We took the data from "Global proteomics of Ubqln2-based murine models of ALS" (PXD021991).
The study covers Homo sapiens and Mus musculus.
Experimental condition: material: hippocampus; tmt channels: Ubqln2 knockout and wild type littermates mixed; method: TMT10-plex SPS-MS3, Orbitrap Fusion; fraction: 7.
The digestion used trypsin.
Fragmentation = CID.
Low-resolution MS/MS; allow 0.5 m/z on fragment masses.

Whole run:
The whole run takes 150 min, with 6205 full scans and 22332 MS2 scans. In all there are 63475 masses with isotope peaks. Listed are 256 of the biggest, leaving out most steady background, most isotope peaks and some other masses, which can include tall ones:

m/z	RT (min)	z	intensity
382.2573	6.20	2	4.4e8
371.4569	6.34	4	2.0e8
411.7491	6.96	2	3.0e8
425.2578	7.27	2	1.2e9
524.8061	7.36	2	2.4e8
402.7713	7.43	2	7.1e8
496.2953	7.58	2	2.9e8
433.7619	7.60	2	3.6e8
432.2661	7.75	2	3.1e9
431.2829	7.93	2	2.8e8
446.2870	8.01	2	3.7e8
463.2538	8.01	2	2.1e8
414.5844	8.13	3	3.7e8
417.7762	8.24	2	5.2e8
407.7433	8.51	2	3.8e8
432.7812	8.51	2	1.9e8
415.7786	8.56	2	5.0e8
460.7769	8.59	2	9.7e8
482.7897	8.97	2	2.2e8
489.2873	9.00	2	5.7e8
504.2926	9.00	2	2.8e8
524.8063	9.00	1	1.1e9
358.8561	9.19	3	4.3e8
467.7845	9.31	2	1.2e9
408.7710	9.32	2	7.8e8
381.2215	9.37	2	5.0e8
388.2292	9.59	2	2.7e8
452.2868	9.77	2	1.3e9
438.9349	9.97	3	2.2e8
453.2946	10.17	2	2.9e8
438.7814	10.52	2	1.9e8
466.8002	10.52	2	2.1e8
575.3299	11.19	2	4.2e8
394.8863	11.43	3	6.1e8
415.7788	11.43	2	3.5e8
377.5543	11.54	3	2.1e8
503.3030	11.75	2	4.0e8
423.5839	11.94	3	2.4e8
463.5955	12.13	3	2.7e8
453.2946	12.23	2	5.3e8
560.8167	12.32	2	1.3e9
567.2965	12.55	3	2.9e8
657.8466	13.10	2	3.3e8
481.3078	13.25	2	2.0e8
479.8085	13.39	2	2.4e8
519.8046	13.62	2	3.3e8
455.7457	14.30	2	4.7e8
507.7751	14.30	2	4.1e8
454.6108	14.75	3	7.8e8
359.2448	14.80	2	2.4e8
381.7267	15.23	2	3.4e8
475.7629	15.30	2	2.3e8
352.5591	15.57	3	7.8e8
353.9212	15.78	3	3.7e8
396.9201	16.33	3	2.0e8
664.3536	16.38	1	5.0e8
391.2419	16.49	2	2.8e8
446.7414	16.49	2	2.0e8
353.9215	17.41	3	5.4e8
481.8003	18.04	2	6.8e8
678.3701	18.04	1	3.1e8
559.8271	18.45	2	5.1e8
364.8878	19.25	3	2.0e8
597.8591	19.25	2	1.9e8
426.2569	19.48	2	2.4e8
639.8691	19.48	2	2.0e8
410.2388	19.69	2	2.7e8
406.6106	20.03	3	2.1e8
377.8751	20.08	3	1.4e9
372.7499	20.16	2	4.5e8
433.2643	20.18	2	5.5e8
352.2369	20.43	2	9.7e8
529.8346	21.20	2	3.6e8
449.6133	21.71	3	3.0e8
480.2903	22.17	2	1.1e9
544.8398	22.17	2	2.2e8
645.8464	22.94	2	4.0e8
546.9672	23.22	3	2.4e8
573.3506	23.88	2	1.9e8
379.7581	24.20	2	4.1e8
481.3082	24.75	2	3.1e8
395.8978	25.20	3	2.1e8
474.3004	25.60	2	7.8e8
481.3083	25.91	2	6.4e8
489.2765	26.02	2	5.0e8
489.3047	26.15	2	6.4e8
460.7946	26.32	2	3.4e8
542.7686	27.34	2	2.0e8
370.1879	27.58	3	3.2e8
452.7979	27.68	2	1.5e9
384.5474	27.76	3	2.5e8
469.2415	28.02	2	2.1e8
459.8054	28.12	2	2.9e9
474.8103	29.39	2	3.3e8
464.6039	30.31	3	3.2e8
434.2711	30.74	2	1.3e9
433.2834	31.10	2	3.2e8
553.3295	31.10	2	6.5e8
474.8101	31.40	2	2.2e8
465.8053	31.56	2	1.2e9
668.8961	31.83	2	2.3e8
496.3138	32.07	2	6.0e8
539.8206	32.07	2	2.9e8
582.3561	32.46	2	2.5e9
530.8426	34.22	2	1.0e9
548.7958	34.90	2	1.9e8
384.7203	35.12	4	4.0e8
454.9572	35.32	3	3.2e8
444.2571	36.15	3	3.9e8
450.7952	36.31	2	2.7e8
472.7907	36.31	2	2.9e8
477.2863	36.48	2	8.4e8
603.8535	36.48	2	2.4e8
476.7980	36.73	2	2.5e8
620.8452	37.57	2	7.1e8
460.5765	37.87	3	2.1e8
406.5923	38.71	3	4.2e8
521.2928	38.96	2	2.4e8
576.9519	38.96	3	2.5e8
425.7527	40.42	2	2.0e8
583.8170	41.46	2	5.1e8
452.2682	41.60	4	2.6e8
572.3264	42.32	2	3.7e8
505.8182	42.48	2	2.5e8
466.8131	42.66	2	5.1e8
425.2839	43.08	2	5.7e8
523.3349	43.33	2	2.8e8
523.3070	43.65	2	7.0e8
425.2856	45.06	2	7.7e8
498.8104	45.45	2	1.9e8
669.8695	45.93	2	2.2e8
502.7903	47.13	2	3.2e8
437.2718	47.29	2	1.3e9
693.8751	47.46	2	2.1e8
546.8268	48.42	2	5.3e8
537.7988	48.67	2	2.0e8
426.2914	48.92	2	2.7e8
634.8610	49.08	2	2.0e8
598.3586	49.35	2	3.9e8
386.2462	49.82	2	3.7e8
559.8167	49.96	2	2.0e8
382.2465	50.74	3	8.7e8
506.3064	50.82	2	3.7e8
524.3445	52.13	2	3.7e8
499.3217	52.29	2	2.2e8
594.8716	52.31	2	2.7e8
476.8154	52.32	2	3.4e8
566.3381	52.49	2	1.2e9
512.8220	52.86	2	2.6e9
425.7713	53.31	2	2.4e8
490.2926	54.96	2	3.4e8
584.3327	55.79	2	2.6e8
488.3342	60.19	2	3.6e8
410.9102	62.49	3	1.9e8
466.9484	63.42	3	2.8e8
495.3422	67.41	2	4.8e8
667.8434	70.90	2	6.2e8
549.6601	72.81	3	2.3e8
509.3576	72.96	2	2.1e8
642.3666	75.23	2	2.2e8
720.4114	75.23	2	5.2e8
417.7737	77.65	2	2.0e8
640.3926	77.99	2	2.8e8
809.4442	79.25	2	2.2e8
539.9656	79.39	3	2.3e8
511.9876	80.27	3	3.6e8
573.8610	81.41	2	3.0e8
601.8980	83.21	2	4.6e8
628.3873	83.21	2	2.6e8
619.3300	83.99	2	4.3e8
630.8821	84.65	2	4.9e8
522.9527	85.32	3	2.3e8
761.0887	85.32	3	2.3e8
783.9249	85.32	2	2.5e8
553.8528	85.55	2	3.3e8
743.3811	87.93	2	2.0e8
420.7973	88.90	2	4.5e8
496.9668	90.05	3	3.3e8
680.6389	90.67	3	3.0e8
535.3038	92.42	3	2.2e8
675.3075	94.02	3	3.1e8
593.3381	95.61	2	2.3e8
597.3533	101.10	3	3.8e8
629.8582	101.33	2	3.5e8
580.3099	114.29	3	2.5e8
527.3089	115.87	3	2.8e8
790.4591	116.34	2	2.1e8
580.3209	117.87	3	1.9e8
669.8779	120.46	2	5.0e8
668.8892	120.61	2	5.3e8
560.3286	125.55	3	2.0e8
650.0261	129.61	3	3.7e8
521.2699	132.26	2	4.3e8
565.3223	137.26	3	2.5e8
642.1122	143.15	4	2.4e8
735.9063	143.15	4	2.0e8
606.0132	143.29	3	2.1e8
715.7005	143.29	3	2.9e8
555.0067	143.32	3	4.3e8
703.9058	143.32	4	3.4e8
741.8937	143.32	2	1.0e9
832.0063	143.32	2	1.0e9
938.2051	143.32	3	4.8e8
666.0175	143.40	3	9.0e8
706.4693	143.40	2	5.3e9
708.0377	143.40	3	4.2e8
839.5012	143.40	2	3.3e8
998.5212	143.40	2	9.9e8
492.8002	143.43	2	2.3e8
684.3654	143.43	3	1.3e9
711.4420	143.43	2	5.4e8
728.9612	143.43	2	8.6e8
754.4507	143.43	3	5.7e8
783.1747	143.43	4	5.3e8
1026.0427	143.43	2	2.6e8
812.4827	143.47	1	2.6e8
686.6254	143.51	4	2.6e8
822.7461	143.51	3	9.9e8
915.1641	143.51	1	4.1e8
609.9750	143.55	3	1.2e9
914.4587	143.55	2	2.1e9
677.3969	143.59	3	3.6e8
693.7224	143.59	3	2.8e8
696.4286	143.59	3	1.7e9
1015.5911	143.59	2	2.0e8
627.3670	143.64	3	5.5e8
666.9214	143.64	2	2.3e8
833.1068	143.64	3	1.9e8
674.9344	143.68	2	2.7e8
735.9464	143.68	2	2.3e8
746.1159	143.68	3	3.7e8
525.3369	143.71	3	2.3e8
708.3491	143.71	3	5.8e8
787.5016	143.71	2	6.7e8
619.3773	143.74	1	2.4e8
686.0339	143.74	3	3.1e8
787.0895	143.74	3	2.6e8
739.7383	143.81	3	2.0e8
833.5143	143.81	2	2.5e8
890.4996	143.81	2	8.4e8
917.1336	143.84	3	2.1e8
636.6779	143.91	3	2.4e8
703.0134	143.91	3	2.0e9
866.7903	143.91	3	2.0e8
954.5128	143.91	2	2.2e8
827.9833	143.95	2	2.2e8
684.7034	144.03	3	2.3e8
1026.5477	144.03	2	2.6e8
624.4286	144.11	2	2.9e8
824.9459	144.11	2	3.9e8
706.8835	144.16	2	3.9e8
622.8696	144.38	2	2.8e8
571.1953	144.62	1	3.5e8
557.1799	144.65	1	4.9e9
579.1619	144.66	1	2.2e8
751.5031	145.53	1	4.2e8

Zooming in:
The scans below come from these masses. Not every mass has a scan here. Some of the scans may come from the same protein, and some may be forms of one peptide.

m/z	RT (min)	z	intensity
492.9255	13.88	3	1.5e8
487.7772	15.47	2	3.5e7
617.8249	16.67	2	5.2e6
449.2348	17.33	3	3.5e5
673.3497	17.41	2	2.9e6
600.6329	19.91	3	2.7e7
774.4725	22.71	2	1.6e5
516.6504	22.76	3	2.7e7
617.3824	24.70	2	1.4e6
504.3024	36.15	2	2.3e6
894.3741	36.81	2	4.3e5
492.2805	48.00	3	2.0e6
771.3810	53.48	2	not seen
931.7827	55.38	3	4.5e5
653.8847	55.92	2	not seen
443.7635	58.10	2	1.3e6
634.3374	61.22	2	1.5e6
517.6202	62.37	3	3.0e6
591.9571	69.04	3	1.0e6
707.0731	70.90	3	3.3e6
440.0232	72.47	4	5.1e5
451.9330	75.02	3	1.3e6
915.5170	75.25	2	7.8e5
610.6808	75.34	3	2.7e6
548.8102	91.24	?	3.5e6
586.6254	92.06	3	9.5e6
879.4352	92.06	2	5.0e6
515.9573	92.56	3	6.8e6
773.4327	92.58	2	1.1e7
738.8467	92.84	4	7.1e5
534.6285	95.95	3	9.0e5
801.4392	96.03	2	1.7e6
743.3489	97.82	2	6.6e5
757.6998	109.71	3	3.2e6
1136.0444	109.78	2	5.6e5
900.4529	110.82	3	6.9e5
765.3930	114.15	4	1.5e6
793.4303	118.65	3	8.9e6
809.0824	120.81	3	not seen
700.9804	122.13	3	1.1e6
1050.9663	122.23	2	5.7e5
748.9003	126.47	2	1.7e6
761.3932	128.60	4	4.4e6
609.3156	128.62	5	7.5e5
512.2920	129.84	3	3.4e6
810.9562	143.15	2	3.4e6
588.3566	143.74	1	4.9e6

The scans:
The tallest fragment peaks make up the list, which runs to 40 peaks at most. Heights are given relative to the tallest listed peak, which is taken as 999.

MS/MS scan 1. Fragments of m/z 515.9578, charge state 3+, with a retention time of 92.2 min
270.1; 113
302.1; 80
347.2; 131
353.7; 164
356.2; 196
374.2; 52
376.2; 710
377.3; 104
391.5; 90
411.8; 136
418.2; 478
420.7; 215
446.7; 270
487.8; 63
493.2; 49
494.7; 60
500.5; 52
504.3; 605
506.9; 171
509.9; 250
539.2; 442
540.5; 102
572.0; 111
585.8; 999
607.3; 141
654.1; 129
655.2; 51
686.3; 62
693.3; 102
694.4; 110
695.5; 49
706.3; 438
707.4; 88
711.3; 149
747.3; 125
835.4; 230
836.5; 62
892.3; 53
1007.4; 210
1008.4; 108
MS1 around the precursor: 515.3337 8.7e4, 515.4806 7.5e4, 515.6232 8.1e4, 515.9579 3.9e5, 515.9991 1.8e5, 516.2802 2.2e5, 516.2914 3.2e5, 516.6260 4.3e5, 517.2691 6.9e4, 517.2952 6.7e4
Assignments:
376.2	y1 +K(tmt)
539.2	y2 +Y
270.1	y2 2+
654.1	y3 +D
711.3	y4 +G
356.2	y4 2+
420.7	y5 2+ +E
607.3	b3 +(tmt)-LTY
706.3	b4 +V
353.7	b4 2+
835.4	b5 +E
418.2	b5 2+
892.3	b6 +G
446.7	b6 2+
1007.4	b7 +D
504.3	b7 2+
585.8	b8 2+ +Y
693.3	y4-H2O
347.2	y4-H2O 2+
411.8	y5-H2O 2+
509.9	prec-H2O 3+
377.3	y1 isotope
655.2	y3 isotope
707.4	b4 isotope
836.5	b5 isotope
1008.4	b7 isotope
Potential peptides:
  (tmt)-LTYVEGDYK(tmt) [near certain, 99%]

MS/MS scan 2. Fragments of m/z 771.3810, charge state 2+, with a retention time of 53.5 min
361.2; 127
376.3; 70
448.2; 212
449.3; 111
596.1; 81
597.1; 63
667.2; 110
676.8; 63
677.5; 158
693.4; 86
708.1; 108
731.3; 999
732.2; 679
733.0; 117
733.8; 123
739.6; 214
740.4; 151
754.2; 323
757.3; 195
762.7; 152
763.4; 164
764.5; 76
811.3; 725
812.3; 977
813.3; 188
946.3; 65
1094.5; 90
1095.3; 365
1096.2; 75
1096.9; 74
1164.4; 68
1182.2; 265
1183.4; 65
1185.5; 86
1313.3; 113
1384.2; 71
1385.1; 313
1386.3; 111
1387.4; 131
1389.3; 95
Assignments:
376.3	y1 +K(tmt)
667.2	y3 +MC(cam)
754.2	y4 +S
811.3	y5 +G
1094.5	y8 +PAD
361.2	b1 +(tmt)-M
448.2	b2 +S
731.3	b5 +PAD
1164.4	y9-NH3
Potential peptides:
  (tmt)-MSPADGSMC(cam)K(tmt) [near certain, 99%]

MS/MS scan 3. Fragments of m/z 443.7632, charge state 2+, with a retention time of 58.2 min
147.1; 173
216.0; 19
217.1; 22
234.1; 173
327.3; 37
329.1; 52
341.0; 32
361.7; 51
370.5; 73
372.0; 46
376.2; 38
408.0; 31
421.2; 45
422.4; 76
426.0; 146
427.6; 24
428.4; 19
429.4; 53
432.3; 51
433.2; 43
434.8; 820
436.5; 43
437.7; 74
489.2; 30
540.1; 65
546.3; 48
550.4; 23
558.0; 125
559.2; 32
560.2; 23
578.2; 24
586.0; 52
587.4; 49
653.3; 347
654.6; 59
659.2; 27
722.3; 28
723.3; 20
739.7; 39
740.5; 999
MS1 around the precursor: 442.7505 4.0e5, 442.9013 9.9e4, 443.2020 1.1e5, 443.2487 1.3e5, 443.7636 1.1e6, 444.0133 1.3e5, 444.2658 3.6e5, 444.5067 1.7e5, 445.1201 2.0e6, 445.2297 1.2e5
Assignments: none
Potential peptides: no confident match

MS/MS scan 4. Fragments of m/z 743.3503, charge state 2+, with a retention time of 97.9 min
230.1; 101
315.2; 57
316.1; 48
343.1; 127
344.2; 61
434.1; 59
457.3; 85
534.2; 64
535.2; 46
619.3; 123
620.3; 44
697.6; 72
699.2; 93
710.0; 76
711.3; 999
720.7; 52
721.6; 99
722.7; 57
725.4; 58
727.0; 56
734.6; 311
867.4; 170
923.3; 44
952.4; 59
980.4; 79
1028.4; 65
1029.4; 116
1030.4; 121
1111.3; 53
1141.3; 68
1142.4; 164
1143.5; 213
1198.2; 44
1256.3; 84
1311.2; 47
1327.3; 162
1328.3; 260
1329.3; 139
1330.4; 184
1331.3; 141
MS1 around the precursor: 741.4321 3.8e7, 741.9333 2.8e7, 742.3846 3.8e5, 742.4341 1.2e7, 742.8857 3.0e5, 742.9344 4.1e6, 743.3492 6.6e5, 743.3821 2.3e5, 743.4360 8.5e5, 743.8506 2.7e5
Assignments:
619.3	y5
867.4	b5
980.4	b6 +I
1111.3	b7 +M
1198.2	b8 +S
952.4	a6
734.6	prec-H2O 2+
620.3	y5 isotope
Potential peptides:
  (tmt)-GC(cam)C(cam)MEIMSLR [very likely, 90%]

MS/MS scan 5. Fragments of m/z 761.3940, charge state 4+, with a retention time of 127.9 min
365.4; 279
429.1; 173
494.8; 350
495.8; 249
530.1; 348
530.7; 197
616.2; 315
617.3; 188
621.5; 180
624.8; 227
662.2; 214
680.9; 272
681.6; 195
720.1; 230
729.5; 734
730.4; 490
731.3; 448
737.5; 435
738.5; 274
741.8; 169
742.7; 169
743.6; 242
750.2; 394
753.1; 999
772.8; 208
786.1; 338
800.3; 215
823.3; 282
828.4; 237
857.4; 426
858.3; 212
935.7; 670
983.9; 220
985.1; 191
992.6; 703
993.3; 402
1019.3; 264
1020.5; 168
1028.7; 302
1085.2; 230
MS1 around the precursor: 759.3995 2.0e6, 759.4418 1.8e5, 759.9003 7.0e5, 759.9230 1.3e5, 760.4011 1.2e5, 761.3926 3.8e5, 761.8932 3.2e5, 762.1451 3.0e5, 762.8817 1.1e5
Assignments:
621.5	y9 2+
741.8	y11 2+ +QL
992.6	y16 2+
662.2	y16 3+
616.2	b4
365.4	b5 2+ +I
857.4	b6 +Q
737.5	b12 2+
729.5	b5 or y18 3+
858.3	b6 isotope
Potential peptides:
  (tmt)-DSALIQMADGNQSQLAMNHLNGQK(tmt) [very likely, 90%]

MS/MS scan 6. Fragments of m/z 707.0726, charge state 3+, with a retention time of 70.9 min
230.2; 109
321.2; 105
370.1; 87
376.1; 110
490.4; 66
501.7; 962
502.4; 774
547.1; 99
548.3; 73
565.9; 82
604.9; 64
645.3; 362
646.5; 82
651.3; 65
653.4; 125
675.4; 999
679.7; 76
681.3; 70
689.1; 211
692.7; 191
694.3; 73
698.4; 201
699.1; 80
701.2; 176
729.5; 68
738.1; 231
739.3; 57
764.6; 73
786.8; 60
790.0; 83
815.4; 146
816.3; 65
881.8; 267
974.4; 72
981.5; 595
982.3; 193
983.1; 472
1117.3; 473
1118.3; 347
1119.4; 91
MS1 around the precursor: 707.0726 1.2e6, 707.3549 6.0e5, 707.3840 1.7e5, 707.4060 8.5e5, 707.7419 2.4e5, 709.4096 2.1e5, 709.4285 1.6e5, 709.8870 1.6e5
Assignments:
376.1	y1 +K(tmt)
645.3	y4 +PTA
653.4	y8 2+
689.1	y9 2+ +A
815.4	y12 2+ +GPV
547.1	b3 +(tmt)-EMG
501.7	b8 2+
1117.3	b9 +D
679.7	y9-H2O 2+
738.1	b10 2+ or y10 2+
701.2	prec-H2O 3+
646.5	y4 isotope
1118.3	b9 isotope
Potential peptides:
  (tmt)-EMGPVASTDK(tmt)PTAK(tmt) [very likely, 95%]

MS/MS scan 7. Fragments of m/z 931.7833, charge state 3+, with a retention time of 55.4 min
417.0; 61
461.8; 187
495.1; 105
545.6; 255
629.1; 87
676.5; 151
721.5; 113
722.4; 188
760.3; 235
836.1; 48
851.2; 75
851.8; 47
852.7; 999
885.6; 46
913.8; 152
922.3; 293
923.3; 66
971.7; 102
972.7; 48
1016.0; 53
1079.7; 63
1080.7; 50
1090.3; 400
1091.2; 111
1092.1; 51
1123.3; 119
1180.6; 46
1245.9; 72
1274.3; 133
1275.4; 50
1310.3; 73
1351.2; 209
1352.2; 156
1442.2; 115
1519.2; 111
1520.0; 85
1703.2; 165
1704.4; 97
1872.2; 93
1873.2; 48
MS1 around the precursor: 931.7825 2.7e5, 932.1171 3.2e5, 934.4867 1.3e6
Assignments:
1123.3	y10
1351.2	y12 +PM
676.5	y12 2+
760.3	y14 2+ +PA
852.7	y16 2+ +PS
971.7	y19 2+ +APA
495.1	b3 +(tmt)-GHA
851.2	b7
922.3	b8 +A
461.8	b8 2+
1090.3	b10 +PA
545.6	b10 2+
1274.3	b12 +PS
722.4	b14 2+ +PA
836.1	b16 2+ +PM
1016.0	b20 2+
1079.7	b21 2+ +Q
1310.3	b25 2+
913.8	b18-H2O 2+
923.3	b8 isotope
1091.2	b10 isotope
1275.4	b12 isotope
1352.2	y12 isotope
Potential peptides:
  (tmt)-GHAPSTAAPAPSPAPMSSSVQSDEER [near certain, 99%]

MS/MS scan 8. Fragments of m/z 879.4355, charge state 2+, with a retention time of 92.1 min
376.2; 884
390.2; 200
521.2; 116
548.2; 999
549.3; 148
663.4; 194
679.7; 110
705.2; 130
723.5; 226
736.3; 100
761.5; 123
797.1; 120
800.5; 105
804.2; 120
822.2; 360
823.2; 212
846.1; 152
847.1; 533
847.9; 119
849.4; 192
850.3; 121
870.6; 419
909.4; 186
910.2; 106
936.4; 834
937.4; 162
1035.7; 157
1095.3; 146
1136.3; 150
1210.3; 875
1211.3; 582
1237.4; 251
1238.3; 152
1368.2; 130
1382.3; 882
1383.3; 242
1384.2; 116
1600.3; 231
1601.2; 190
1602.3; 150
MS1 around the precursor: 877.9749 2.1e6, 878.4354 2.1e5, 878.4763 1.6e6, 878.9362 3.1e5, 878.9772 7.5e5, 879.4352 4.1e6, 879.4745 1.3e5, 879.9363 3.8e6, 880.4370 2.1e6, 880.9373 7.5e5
Assignments:
376.2	y1 +K(tmt)
548.2	y3 +GD
663.4	y4 +D
849.4	y5 +W
936.4	y6 +S
1136.3	y8 +TV
1237.4	y9 +T
390.2	b1 +(tmt)-C(cam)
521.2	b2 +M
723.5	b4 +TT
822.2	b5 +V
909.4	b6 +S
1095.3	b7 +W
1210.3	b8 +D
1382.3	b10 +GD
705.2	b4-H2O
804.2	b5-H2O
870.6	prec-H2O 2+
549.3	y3 isotope
823.2	b5 isotope
850.3	y5 isotope
937.4	y6 isotope
1211.3	b8 isotope
1238.3	y9 isotope
1383.3	b10 isotope
Potential peptides:
  (tmt)-C(cam)MTTVSWDGDK(tmt) [near certain, 99%]

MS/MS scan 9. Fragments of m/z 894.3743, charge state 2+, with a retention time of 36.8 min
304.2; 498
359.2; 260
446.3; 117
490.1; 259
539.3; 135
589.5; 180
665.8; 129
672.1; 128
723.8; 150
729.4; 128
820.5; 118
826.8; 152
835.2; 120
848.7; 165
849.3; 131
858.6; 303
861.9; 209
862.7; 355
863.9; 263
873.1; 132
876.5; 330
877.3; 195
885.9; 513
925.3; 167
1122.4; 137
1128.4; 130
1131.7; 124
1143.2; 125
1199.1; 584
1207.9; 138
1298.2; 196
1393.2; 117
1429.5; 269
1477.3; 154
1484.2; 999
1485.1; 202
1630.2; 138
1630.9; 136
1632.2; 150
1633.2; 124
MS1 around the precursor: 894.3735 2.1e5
Assignments:
304.2	y2 +ER
925.3	y7
1199.1	y10 +GGC(cam)
1298.2	y11 +V
1429.5	y12 +M
359.2	b1 +(tmt)-E
490.1	b2 +M
1122.4	b8
Potential peptides:
  (tmt)-EMVGGC(cam)C(cam)VC(cam)SDER [near certain, 99%]

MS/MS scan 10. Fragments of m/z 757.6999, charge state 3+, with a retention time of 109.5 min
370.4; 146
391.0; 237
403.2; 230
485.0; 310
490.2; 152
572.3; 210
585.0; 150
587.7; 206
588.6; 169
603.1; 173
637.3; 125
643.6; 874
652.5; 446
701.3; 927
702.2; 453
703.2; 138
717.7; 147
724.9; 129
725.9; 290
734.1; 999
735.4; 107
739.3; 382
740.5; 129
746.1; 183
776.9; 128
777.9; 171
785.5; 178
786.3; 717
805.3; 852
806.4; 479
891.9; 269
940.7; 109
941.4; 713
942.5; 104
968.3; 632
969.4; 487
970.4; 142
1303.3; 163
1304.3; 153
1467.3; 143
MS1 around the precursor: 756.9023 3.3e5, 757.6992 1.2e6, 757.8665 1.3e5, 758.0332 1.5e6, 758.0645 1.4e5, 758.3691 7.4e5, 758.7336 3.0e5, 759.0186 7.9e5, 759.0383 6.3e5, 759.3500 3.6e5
Assignments:
391.0	y3 +SER
490.2	y4 +V
637.3	y5 +F
805.3	y7 +PA
403.2	y7 2+
968.3	y8 +Y
485.0	y8 2+
786.3	y13 2+
572.3	b3 +(tmt)-QTL
701.3	b4 +E
587.7	b8 2+
652.5	b9 2+ +E
734.1	b10 2+ +Y
941.4	b14 2+
776.9	y13-H2O 2+
724.9	b10-H2O 2+
702.2	b4 isotope
806.4	y7 isotope
969.4	y8 isotope
Potential peptides:
  (tmt)-QTLEPC(cam)DTEYPAFVSER [very likely, 90%]

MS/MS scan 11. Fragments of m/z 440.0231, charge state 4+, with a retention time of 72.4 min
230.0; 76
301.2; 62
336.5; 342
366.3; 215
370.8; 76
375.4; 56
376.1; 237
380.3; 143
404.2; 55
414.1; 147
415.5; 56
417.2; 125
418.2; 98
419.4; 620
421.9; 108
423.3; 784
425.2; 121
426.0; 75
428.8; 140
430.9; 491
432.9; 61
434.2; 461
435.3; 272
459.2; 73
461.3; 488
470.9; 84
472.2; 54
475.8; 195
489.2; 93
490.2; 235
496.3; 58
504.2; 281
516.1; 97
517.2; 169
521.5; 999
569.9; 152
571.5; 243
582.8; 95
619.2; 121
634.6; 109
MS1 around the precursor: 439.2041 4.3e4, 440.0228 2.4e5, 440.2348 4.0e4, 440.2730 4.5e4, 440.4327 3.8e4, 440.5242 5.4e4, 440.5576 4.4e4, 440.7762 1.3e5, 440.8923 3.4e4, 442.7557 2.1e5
Assignments:
376.1	y1 +K(tmt)
490.2	y2 +N
619.2	y3 +E
404.2	y5 2+ +GM
419.4	b3 2+ +(tmt)-K(tmt)LH
475.8	b4 2+ +I
504.2	b5 2+ +G
336.5	b5 3+
569.9	b6 2+ +M
634.6	b7 2+ +E
423.3	b7 3+
472.2	y2-H2O
461.3	y6 2+ or b8 3+
Potential peptides:
  (tmt)-K(tmt)LHIGMENK(tmt) [very likely, 95%]

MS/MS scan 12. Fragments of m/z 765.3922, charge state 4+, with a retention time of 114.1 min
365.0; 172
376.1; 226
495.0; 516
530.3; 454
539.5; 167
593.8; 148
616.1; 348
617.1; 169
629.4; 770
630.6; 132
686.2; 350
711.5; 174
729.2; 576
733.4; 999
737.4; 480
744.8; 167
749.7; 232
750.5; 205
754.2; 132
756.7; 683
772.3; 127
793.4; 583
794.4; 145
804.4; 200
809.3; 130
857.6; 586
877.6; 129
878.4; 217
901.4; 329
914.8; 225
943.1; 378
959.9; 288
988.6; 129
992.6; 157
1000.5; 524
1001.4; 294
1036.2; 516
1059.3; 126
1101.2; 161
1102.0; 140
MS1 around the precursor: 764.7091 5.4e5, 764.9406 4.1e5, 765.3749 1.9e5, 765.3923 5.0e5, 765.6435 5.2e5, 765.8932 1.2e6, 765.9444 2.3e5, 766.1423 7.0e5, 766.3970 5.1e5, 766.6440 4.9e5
Against scan 5, the neutral mass is about 15.99 Da heavier. Recurring here: that scan's b4 and b12 2+. Moved by the same mass, divided by the ion's charge: that scan's y16 2+ to 1000.5.
Assignments:
376.1	y1 +K(tmt)
593.8	y8 2+
793.4	y12 2+
857.6	y13 2+ +Q
914.8	y14 2+ +N
943.1	y15 2+ +G
1000.5	y16 2+ +D
1036.2	y17 2+ +A
616.1	b4
729.2	b5 +I
1059.3	b8 +QMA
737.4	b12 2+
901.4	b15 2+ +SQL
629.4	y9 2+ or y15 3+
617.1	b4 isotope
Potential peptides:
  (tmt)-DSALIQMADGNQSQLAM(ox)NHLNGQK(tmt) [near certain, 99%]

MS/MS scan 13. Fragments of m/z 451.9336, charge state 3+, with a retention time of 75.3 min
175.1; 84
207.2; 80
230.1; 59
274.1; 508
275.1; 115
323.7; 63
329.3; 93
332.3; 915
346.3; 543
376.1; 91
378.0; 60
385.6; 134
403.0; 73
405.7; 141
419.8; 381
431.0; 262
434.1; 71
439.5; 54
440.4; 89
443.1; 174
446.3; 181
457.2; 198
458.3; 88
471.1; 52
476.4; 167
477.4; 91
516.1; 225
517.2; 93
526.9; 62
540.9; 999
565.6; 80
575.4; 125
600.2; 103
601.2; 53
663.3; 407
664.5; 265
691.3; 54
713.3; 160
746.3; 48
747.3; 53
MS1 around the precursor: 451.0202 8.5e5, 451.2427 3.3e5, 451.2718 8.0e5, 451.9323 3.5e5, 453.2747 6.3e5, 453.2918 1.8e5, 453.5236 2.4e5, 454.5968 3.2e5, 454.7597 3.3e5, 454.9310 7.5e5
Assignments:
175.1	y1 +R
274.1	y2 +V
403.0	y3 +E
516.1	y4 +I
663.3	y5 +F
332.3	y5 2+
329.3	b1 +(tmt)-V
457.2	b2 +Q
691.3	b4 +PH
346.3	b4 2+
419.8	b5 2+ +F
476.4	b6 2+ +I
540.9	b7 2+ +E
517.2	y4 isotope
Potential peptides:
  (tmt)-VQPHFIEVR [near certain, 99%]

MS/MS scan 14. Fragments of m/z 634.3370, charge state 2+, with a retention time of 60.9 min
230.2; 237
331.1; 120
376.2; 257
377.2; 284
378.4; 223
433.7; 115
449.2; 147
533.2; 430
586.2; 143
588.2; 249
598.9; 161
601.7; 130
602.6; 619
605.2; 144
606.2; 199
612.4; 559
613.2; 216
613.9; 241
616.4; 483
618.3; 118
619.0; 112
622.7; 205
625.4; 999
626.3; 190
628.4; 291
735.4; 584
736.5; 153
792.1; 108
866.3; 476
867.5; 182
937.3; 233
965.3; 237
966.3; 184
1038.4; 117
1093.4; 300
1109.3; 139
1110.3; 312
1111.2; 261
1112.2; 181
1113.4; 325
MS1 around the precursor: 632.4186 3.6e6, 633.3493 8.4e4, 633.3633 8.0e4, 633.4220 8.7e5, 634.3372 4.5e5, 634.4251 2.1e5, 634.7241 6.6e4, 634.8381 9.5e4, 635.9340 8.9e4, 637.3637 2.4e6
Assignments:
533.2	y4
937.3	y7 +FQE
331.1	b1 +(tmt)-T
606.2	b3 +FQ
735.4	b4 +E
866.3	b5 +M
965.3	b6 +V
1093.4	b7 +Q
588.2	b3-H2O
625.4	prec-H2O 2+
736.5	b4 isotope
867.5	b5 isotope
966.3	b6 isotope
Potential peptides:
  (tmt)-TFQEMVQR [near certain, 98%]

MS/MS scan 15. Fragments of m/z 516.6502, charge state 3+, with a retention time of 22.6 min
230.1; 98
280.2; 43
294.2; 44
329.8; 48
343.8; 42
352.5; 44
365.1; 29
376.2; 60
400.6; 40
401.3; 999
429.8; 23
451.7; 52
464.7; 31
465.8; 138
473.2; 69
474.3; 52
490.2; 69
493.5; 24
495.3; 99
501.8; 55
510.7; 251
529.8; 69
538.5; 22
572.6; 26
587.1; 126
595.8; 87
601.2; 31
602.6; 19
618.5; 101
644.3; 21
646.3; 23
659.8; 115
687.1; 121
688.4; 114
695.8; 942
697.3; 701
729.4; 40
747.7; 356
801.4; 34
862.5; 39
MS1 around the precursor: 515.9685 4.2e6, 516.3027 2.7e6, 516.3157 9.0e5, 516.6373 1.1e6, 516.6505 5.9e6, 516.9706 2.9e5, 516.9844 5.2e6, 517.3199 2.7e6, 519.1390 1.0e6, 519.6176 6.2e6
Assignments:
376.2	y1 +K(tmt)
490.2	y2 +N
618.5	y3 +Q
747.7	y4 +E
862.5	y5 +D
294.2	b1 2+ +(tmt)-K(tmt)
343.8	b2 2+ +V
801.4	b3 +D
401.3	b3 2+
465.8	b4 2+ +E
529.8	b5 2+ +Q
587.1	b6 2+ +N
729.4	y4-H2O
510.7	prec-H2O 3+
Potential peptides:
  (tmt)-K(tmt)VDEQNK(tmt) [near certain, 99%]

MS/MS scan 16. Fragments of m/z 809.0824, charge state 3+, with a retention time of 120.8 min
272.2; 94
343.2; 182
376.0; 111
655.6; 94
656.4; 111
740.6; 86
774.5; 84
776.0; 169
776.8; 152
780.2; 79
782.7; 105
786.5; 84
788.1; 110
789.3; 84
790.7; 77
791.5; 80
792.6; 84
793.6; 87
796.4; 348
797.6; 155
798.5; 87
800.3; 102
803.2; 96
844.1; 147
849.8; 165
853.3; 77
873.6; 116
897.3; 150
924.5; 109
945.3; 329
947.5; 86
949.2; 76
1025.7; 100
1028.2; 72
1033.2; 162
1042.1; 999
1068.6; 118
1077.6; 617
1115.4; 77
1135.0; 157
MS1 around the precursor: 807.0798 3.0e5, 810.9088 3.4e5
Assignments:
272.2	y2 +PR
343.2	y3 +A
796.4	y7
924.5	y9 +GA
945.3	b9
780.2	b16 2+
844.1	b18 2+ +AG
949.2	b20 2+ +PL
1042.1	b21 2+ +W
1077.6	b22 2+ +A
1033.2	b21-H2O 2+
1068.6	b22-H2O 2+
803.2	prec-H2O 3+
797.6	y7 isotope
Potential peptides:
  (tmt)-SVGPGSSGSPGSLDSGAGPLWAPR [very likely, 90%]

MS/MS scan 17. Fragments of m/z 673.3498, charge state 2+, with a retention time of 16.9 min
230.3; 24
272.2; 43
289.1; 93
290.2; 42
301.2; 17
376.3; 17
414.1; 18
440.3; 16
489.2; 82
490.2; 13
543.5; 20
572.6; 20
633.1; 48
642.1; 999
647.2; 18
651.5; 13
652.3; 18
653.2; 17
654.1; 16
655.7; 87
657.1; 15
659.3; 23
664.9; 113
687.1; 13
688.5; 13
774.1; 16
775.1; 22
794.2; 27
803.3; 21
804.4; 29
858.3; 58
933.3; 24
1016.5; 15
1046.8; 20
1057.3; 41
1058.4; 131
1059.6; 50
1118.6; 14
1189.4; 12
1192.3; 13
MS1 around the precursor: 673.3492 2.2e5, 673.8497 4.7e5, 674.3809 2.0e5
Assignments:
289.1	y2 +NR
803.3	y8
543.5	b3 +(tmt)-AIE
1057.3	b9
272.2	y2-NH3
642.1	y6-NH3
Potential peptides:
  (tmt)-AIEGSSPADNR [near certain, 98%]

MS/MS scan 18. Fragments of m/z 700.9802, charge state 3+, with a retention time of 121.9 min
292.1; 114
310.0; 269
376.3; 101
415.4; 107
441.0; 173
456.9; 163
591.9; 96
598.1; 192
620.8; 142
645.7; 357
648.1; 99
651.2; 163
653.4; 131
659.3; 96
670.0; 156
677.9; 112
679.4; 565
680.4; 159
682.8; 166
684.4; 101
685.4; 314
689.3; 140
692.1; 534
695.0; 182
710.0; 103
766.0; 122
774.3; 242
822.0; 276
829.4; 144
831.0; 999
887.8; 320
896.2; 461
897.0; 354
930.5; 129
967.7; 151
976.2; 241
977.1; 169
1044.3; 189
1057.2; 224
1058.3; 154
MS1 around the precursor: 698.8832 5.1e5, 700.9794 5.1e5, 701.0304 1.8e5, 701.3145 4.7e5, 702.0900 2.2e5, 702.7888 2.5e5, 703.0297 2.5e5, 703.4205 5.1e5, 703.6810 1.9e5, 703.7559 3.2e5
Assignments:
310.0	y2 +C(cam)M
441.0	y3 +M
1057.2	y8
1044.3	b8
774.3	b12 2+
831.0	b13 2+ +I
896.2	b14 2+ +M
976.2	b15 2+ +C(cam)
695.0	prec-H2O 3+
1058.3	y8 isotope
Potential peptides:
  (tmt)-AQDVDATNPNYEIMC(cam)M [very likely, 90%]

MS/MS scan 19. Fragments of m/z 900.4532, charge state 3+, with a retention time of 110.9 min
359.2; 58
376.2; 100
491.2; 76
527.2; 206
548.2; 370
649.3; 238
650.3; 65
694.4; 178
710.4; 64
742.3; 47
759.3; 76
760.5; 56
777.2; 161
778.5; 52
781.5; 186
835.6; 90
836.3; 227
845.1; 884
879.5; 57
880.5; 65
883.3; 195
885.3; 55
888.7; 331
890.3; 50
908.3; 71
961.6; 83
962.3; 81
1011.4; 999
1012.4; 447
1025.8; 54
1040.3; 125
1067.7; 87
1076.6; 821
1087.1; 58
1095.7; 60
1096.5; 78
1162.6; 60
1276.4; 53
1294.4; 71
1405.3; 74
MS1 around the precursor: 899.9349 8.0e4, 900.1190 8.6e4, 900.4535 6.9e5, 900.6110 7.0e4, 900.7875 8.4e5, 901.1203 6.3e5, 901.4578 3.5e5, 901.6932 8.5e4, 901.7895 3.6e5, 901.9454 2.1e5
Assignments:
376.2	y1 +K(tmt)
491.2	y2 +D
548.2	y3 +G
649.3	y4 +T
777.2	y5 +Q
908.3	y6 +M
1294.4	y10
845.1	y14 2+
1087.1	y18 2+
527.2	b3 +(tmt)-EPA
883.3	b6 +PC(cam)V
1011.4	b7 +Q
1025.8	b17 2+
1076.6	b18 2+ +T
890.3	y6-H2O
1276.4	y10-H2O
694.4	b11-H2O 2+
1067.7	b18-H2O 2+
836.3	y14-NH3 2+ or y14-H2O 2+
962.3	y7-NH3 or b16 2+
650.3	y4 isotope
1012.4	b7 isotope
Potential peptides:
  (tmt)-EPAPC(cam)VQPPTVEAN(deam)AMQTGDK(tmt) [very likely, 90%]

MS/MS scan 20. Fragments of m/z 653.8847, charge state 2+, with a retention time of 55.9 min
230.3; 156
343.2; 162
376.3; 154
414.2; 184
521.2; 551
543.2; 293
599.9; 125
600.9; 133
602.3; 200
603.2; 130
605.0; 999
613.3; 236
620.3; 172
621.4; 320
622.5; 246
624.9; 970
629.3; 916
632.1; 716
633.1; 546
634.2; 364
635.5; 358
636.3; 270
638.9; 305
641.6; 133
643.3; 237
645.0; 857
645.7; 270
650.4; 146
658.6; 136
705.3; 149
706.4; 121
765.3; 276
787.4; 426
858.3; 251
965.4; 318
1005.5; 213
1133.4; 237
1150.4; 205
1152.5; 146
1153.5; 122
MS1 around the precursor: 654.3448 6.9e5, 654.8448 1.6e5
Assignments:
602.3	y5
705.3	b5
965.4	b7 +LF
645.0	prec-H2O 2+
Potential peptides:
  (tmt)-AGEFALFLPL [long shot, 30%]
  something else [likely, 70%]

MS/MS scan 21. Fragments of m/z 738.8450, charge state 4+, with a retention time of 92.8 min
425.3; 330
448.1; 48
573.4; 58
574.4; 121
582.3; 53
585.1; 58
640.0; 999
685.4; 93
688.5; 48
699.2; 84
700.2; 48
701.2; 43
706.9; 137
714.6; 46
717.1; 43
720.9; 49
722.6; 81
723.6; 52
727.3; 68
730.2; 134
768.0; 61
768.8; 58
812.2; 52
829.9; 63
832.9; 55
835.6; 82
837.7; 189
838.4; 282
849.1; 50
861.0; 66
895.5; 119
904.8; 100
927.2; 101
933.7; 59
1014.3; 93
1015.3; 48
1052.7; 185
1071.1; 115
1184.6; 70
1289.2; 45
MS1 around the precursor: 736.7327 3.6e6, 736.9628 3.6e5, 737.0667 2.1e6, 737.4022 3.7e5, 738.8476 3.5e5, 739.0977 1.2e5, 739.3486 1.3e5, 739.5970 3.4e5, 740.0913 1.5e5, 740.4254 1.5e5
Assignments:
448.1	y3 +IC(cam)R
585.1	y4 +H
699.2	y5 +N
812.2	y6 +L
927.2	y7 +D
1014.3	y8 +S
1289.2	y11 +GSM
837.7	y14 2+ +PC(cam)Q
1052.7	y18 2+
425.3	b3 2+ +(tmt)-K(tmt)FD
582.3	b6 2+ +GPC(cam)
640.0	b7 2+ +D
861.0	b11 2+
904.8	b12 2+ +S
1071.1	b15 2+ +MSD
1184.6	b17 2+ +LN
835.6	b18 3+ +H
895.5	y15 2+ or b12-H2O 2+
700.2	y5 isotope
1015.3	y8 isotope
Potential peptides:
  (tmt)-K(tmt)FDGPC(cam)DPC(cam)QGSMSDLNHIC(cam)R [near certain, 99%]

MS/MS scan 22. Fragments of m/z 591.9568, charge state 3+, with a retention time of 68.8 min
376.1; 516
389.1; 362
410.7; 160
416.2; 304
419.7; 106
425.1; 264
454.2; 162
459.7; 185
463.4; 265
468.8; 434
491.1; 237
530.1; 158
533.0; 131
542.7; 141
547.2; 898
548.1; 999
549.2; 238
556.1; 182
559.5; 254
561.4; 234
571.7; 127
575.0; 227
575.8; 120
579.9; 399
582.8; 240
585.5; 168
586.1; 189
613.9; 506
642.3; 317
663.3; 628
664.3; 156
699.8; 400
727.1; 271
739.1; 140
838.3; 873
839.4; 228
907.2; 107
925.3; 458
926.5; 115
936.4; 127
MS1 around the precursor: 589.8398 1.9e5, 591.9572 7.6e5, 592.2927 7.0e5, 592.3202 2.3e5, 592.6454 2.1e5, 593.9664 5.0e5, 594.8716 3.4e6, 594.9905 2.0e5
Relative to scan 8, this peptide measures about 15.99 Da heavier. Shared peaks include that scan's y1, y3, y4 and y6. Moved by the same mass: scan 8's b4 to 739.1, b5 to 838.3, b6 to 925.3.
Assignments:
376.1	y1 +K(tmt)
491.1	y2 +D
548.1	y3 +G
663.3	y4 +D
425.1	y5 2+ +W
936.4	y6 +S
468.8	y6 2+
739.1	b4
838.3	b5 +V
419.7	b5 2+
925.3	b6 +S
463.4	b6 2+
556.1	b7 2+ +W
613.9	b8 2+ +D
642.3	b9 2+ +G
699.8	b10 2+ +D
459.7	y6-H2O 2+
410.7	b5-H2O 2+
454.2	b6-H2O 2+
547.2	b7-H2O 2+
586.1	prec-H2O 3+
549.2	y3 isotope
664.3	y4 isotope
839.4	b5 isotope
Potential peptides:
  (tmt)-C(cam)M(ox)TTVSWDGDK(tmt) [near certain, 99%]

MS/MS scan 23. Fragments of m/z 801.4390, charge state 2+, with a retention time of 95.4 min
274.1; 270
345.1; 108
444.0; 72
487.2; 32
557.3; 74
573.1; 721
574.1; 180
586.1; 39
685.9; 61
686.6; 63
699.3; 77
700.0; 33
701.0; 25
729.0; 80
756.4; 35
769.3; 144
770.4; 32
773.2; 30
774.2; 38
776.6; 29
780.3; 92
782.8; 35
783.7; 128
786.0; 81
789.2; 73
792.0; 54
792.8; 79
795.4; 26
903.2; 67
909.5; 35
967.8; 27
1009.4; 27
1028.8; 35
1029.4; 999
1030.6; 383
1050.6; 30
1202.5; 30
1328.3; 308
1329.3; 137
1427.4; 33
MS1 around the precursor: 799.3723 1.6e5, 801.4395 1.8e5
Assignments:
274.1	y2 +VR
573.1	y5 +PSD
903.2	y9
1202.5	y12 +SVL
487.2	b3 +(tmt)-GLS
586.1	b4 +V
699.3	b5 +L
756.4	b6 +G
1029.4	b9 +ASD
1427.4	b13
574.1	y5 isotope
1030.6	b9 isotope
Potential peptides:
  (tmt)-GLSVLGASDPSDVR [near certain, 99%]

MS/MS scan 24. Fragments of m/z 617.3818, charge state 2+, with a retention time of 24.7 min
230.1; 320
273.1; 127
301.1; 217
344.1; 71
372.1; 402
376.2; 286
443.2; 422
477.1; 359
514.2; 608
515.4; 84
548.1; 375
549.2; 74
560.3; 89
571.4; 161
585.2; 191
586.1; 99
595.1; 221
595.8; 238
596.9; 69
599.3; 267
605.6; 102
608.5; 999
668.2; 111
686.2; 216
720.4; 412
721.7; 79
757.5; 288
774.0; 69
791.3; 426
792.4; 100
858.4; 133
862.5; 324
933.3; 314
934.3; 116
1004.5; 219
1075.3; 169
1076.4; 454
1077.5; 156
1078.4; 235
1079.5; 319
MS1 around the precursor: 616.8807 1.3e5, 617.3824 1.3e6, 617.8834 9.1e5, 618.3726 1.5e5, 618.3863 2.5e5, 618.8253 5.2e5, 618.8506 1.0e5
Assignments:
376.2	y1 +K(tmt)
477.1	y2 +T
548.1	y3 +A
720.4	y5 +TA
791.3	y6 +A
862.5	y7 +A
933.3	y8 +A
301.1	b1 +(tmt)-A
372.1	b2 +A
443.2	b3 +A
514.2	b4 +A
686.2	b6 +TA
757.5	b7 +A
858.4	b8 +T
668.2	b6-H2O
273.1	a1
344.1	a2
608.5	prec-H2O 2+
549.2	y3 isotope
792.4	y6 isotope
934.3	y8 isotope
Potential peptides:
  (tmt)-AAAATAATK(tmt) [near certain, 99%]

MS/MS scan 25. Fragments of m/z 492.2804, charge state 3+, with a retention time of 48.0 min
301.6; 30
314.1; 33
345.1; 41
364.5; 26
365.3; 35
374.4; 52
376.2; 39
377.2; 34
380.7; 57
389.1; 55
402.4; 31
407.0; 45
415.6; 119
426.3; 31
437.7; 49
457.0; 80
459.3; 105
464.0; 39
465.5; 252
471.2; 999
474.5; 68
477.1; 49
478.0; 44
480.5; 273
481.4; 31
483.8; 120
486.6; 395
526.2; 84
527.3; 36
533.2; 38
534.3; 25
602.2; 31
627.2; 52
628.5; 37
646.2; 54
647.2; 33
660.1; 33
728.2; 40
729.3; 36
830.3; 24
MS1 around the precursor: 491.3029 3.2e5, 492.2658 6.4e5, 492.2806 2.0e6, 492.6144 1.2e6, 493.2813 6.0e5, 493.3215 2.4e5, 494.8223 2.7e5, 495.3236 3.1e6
Assignments:
389.1	y3 +TLR
526.2	y4 +H
627.2	y5 +T
314.1	y5 2+
728.2	y6 +T
533.2	b3 +(tmt)-M(ox)VG
646.2	b4 +L
830.3	b6-H2O
415.6	y7 2+ or b6-H2O 2+
486.6	prec-H2O 3+
527.3	y4 isotope
Potential peptides:
  (tmt)-M(ox)VGLTTTHTLR [near certain, 99%]

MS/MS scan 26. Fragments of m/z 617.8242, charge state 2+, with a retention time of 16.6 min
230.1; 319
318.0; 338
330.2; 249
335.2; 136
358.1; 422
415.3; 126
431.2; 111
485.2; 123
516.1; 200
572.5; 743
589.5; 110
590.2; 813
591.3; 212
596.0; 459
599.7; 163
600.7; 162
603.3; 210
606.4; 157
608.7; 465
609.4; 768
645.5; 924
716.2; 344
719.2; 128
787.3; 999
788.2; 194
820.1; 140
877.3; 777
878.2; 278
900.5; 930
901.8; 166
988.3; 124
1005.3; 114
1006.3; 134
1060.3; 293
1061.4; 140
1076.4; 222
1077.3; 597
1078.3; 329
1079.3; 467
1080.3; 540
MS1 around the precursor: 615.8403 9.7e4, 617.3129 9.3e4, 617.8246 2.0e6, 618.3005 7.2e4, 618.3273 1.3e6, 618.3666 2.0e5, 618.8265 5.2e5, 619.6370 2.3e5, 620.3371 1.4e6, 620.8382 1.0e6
Assignments:
335.2	y2 +C(cam)R
590.2	y5 +AAI
719.2	y6 +E
820.1	y7 +T
877.3	y8 +G
358.1	b1 +(tmt)-Q
415.3	b2 +G
516.1	b3 +T
716.2	b5 +EA
787.3	b6 +A
900.5	b7 +I
1060.3	b8 +C(cam)
318.0	y2-NH3
431.2	y3-NH3
330.2	a1
608.7	prec-H2O 2+
591.3	y5 isotope
788.2	b6 isotope
878.2	y8 isotope
1061.4	b8 isotope
Potential peptides:
  (tmt)-QGTEAAIC(cam)R [near certain, 99%]

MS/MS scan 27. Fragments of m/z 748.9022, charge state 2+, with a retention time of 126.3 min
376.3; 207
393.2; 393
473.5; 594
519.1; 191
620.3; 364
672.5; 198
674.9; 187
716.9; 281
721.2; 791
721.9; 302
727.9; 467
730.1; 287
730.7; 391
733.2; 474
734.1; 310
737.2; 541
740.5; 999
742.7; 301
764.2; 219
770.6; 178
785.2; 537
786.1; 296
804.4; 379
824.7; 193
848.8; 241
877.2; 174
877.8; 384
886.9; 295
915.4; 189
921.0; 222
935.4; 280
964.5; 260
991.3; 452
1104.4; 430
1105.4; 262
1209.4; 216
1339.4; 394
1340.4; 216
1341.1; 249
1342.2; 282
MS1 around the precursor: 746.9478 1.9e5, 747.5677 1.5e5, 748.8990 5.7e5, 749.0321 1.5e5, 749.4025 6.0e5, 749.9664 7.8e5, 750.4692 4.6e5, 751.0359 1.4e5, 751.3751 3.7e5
Assignments:
764.2	y6
877.2	y7 +L
991.3	y8 +N
1104.4	y9 +L
393.2	b1 +(tmt)-Y
620.3	b3 +LN
733.2	b4 +L
804.4	b5 +A
935.4	b6 +M
1209.4	b8 +C(cam)N
1105.4	y9 isotope
Potential peptides:
  (tmt)-YLNLAMC(cam)NLR [near certain, 99%]

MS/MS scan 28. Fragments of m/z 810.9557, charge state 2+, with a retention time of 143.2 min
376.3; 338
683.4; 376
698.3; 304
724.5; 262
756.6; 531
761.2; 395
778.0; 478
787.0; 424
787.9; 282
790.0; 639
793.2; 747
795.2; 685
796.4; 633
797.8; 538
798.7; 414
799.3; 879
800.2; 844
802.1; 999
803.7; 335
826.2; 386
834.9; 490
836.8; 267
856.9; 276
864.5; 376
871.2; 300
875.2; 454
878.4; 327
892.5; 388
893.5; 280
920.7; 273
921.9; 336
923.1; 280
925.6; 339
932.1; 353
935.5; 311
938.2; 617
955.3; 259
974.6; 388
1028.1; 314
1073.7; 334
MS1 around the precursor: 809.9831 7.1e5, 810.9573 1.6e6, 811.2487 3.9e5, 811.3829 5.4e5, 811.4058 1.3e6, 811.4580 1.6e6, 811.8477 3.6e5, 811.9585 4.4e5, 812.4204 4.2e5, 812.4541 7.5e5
Assignments:
376.3	y1 +K(tmt)
683.4	y4 +YSG
796.4	y5 +I
925.6	y6 +E
802.1	prec-H2O 2+
Potential peptides:
  (tmt)-ATFFEIYSGK(tmt) [toss-up, 55%]
  something else [toss-up, 45%]

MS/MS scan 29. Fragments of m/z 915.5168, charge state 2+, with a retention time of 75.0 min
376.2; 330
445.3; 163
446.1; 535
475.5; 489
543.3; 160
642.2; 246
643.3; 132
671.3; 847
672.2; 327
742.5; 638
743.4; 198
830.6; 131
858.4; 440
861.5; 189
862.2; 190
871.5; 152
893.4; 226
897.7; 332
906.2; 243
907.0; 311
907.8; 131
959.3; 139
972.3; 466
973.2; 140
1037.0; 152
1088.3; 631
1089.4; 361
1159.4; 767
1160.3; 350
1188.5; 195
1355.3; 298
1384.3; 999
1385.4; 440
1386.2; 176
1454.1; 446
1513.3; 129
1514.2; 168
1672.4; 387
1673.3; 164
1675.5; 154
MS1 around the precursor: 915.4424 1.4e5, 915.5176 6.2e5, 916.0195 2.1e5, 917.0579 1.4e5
Assignments:
376.2	y1 +K(tmt)
475.5	y2 +V
671.3	y4 +PV
742.5	y5 +A
871.5	y6 +E
972.3	y7 +T
1188.5	y9 +SE
446.1	b2 +(tmt)-SE
543.3	b3 +P
642.2	b4 +V
858.4	b6 +SE
959.3	b7 +T
1088.3	b8 +E
1159.4	b9 +A
906.2	prec-H2O 2+
643.3	b4 isotope
672.2	y4 isotope
743.4	y5 isotope
973.2	y7 isotope
1089.4	b8 isotope
1160.3	b9 isotope
Potential peptides:
  (tmt)-SEPVSETEAPVVK(tmt) [near certain, 99%]

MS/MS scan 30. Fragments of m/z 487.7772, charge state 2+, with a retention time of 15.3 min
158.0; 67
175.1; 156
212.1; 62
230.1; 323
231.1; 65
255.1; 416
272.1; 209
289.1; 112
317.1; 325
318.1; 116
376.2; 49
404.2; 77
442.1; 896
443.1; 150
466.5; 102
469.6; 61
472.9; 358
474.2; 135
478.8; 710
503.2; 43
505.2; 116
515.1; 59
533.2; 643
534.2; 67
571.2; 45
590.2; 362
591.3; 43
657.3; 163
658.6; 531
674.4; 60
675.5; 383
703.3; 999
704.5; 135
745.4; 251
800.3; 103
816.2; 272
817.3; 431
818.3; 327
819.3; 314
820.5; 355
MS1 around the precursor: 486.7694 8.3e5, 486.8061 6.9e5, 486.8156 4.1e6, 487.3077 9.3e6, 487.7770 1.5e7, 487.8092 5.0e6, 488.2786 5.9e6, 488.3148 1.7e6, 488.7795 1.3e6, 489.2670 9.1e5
Assignments:
175.1	y1 +R
272.1	y2 +P
442.1	y4 +GI
571.2	y5 +E
317.1	b1 +(tmt)-S
404.2	b2 +S
533.2	b3 +E
590.2	b4 +G
703.3	b5 +I
800.3	b6 +P
158.0	y1-NH3
255.1	y2-NH3
515.1	b3-H2O
289.1	a1
376.2	a2
505.2	a3
478.8	prec-H2O 2+
443.1	y4 isotope
534.2	b3 isotope
591.3	b4 isotope
Potential peptides:
  (tmt)-SSEGIPR [near certain, 99%]

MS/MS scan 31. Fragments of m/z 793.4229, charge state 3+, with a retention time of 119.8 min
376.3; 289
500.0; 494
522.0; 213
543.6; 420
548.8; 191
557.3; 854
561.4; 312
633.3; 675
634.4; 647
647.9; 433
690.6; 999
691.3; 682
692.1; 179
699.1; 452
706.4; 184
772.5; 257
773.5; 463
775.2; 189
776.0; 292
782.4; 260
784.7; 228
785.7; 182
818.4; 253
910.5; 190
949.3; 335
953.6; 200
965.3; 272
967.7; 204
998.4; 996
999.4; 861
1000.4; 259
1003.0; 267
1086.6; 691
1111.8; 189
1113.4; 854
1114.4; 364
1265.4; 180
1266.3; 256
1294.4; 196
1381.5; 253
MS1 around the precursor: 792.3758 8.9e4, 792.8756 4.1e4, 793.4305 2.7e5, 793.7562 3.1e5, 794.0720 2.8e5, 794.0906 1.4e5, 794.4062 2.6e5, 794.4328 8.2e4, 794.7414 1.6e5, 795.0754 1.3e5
Assignments:
773.5	y9
998.4	y12 +PGA
500.0	y12 2+
1265.4	y15 +PGI
633.3	y15 2+
967.7	y23 2+
1113.4	b10
557.3	b10 2+
690.6	b13 2+ +PGI
782.4	y19-H2O 2+
1114.4	b10 isotope
Potential peptides:
  (tmt)-QSGTPPGMGAPGIPGASIVGGAGGR [toss-up, 60%]
  something else [toss-up, 40%]

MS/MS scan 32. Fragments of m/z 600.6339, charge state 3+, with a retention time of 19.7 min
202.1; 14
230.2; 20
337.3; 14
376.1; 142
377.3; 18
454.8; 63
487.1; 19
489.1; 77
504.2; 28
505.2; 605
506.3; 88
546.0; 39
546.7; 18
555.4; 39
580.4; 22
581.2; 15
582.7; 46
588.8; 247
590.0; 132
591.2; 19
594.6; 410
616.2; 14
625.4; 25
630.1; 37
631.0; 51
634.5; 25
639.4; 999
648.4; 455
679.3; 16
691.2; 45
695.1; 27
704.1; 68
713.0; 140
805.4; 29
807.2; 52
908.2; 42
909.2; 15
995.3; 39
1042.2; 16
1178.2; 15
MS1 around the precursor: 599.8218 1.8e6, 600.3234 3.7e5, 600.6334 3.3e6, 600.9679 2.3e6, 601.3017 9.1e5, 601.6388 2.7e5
Assignments:
376.1	y1 +K(tmt)
505.2	y2 +E
691.2	y4 +SV
805.4	y5 +N
807.2	b5
908.2	b6 +T
454.8	b6 2+
995.3	b7 +S
555.4	b8 2+ +N
648.4	b10 2+ +SV
713.0	b11 2+ +E
546.0	b8-H2O 2+
639.4	b10-H2O 2+
594.6	prec-H2O 3+
377.3	y1 isotope
506.3	y2 isotope
909.2	b6 isotope
Potential peptides:
  (tmt)-DSSC(cam)QTSNSVEK(tmt) [near certain, 99%]

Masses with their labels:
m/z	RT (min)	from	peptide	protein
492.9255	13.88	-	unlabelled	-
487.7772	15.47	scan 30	(tmt)-SSEGIPR	Bcas1
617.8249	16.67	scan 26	(tmt)-QGTEAAIC(cam)R	Mtmr6
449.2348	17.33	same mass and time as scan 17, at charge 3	(tmt)-AIEGSSPADNR	Mtmr6
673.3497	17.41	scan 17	(tmt)-AIEGSSPADNR	Mtmr6
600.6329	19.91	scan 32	(tmt)-DSSC(cam)QTSNSVEK(tmt)	Bcas1
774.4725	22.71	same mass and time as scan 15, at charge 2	(tmt)-K(tmt)VDEQNK(tmt)	Myo5a
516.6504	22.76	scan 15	(tmt)-K(tmt)VDEQNK(tmt)	Myo5a
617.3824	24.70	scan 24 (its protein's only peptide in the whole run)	(tmt)-AAAATAATK(tmt)	Hacd2 (rests on one peptide)
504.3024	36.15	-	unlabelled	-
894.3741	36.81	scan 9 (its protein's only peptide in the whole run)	(tmt)-EMVGGC(cam)C(cam)VC(cam)SDER	MLLT6 (rests on one peptide)
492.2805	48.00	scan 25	(tmt)-M(ox)VGLTTTHTLR	Epm2aip1
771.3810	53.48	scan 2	(tmt)-MSPADGSMC(cam)K(tmt)	Spon1
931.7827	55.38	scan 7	(tmt)-GHAPSTAAPAPSPAPMSSSVQSDEER	Tmem163
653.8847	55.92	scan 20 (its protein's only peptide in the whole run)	(tmt)-AGEFALFLPL (only a guess)	Dync1li2, if the peptide is right (rests on one peptide)
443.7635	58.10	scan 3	unlabelled	-
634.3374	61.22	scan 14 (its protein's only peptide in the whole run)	(tmt)-TFQEMVQR	Anapc2 (rests on one peptide)
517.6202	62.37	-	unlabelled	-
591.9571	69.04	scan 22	(tmt)-C(cam)M(ox)TTVSWDGDK(tmt)	Rbp1
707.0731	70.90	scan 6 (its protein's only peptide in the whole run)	(tmt)-EMGPVASTDK(tmt)PTAK(tmt)	Ptprt (rests on one peptide)
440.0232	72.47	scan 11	(tmt)-K(tmt)LHIGMENK(tmt)	Myo5a
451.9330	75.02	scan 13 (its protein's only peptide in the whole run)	(tmt)-VQPHFIEVR	Pcdhac2 (rests on one peptide)
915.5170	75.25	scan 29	(tmt)-SEPVSETEAPVVK(tmt)	Plekha5
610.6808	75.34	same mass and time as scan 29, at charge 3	(tmt)-SEPVSETEAPVVK(tmt)	Plekha5
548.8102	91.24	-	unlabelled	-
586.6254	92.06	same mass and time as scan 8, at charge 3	(tmt)-C(cam)MTTVSWDGDK(tmt)	Rbp1
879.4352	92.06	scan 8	(tmt)-C(cam)MTTVSWDGDK(tmt)	Rbp1
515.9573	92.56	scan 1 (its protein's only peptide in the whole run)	(tmt)-LTYVEGDYK(tmt)	Ttc7b (rests on one peptide)
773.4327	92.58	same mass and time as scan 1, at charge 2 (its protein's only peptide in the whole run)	(tmt)-LTYVEGDYK(tmt)	Ttc7b (rests on one peptide)
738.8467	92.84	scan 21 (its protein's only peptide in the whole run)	(tmt)-K(tmt)FDGPC(cam)DPC(cam)QGSMSDLNHIC(cam)R	Agrn (rests on one peptide)
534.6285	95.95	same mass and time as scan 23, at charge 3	(tmt)-GLSVLGASDPSDVR	Plekha5
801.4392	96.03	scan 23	(tmt)-GLSVLGASDPSDVR	Plekha5
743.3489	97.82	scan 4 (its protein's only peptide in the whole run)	(tmt)-GC(cam)C(cam)MEIMSLR	Thra (or a close relative) (rests on one peptide)
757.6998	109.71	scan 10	(tmt)-QTLEPC(cam)DTEYPAFVSER	Cacna2d3
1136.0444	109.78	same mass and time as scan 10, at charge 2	(tmt)-QTLEPC(cam)DTEYPAFVSER	Cacna2d3
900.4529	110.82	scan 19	(tmt)-EPAPC(cam)VQPPTVEAN(deam)AMQTGDK(tmt)	Bcas1
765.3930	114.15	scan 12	(tmt)-DSALIQMADGNQSQLAM(ox)NHLNGQK(tmt)	Ptbp2
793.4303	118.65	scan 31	(tmt)-QSGTPPGMGAPGIPGASIVGGAGGR (uncertain)	Relch, if the peptide is right
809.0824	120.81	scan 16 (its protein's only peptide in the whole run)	(tmt)-SVGPGSSGSPGSLDSGAGPLWAPR	Tk2 (rests on one peptide)
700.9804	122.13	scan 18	(tmt)-AQDVDATNPNYEIMC(cam)M	Kif2a
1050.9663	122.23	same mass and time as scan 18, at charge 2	(tmt)-AQDVDATNPNYEIMC(cam)M	Kif2a
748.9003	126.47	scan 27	(tmt)-YLNLAMC(cam)NLR	Lrrc4c
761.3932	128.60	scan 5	(tmt)-DSALIQMADGNQSQLAMNHLNGQK(tmt)	Ptbp2
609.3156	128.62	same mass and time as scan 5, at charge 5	(tmt)-DSALIQMADGNQSQLAMNHLNGQK(tmt)	Ptbp2
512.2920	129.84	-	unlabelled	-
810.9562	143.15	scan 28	(tmt)-ATFFEIYSGK(tmt) (uncertain)	Kif2a, if the peptide is right
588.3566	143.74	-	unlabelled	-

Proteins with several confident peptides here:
- Scans 11 and 15: 2 peptides of Unconventional myosin-Va (Myo5a, Q99104). These scans cover residues 920-928 and 935-941 of its 1853 residues.
- Scans 17 and 26: 2 peptides of Phosphatidylinositol-3,5-bisphosphate 3-phosphatase MTMR6 (Mtmr6, Q8VE11). These scans cover residues 194-202 and 580-590 of its 617 residues.
- Scans 19, 30 and 32: 3 peptides of Breast carcinoma-amplified sequence 1 homolog (Bcas1, Q80YN3). These scans cover residues 497-503, 511-522 and 570-590 of its 633 residues.
- Scans 23 and 29: 2 peptides of Pleckstrin homology domain containing, family A member 5 (Plekha5, E9Q6H8). These scans cover residues 994-1006 and 1088-1101 of its 1269 residues.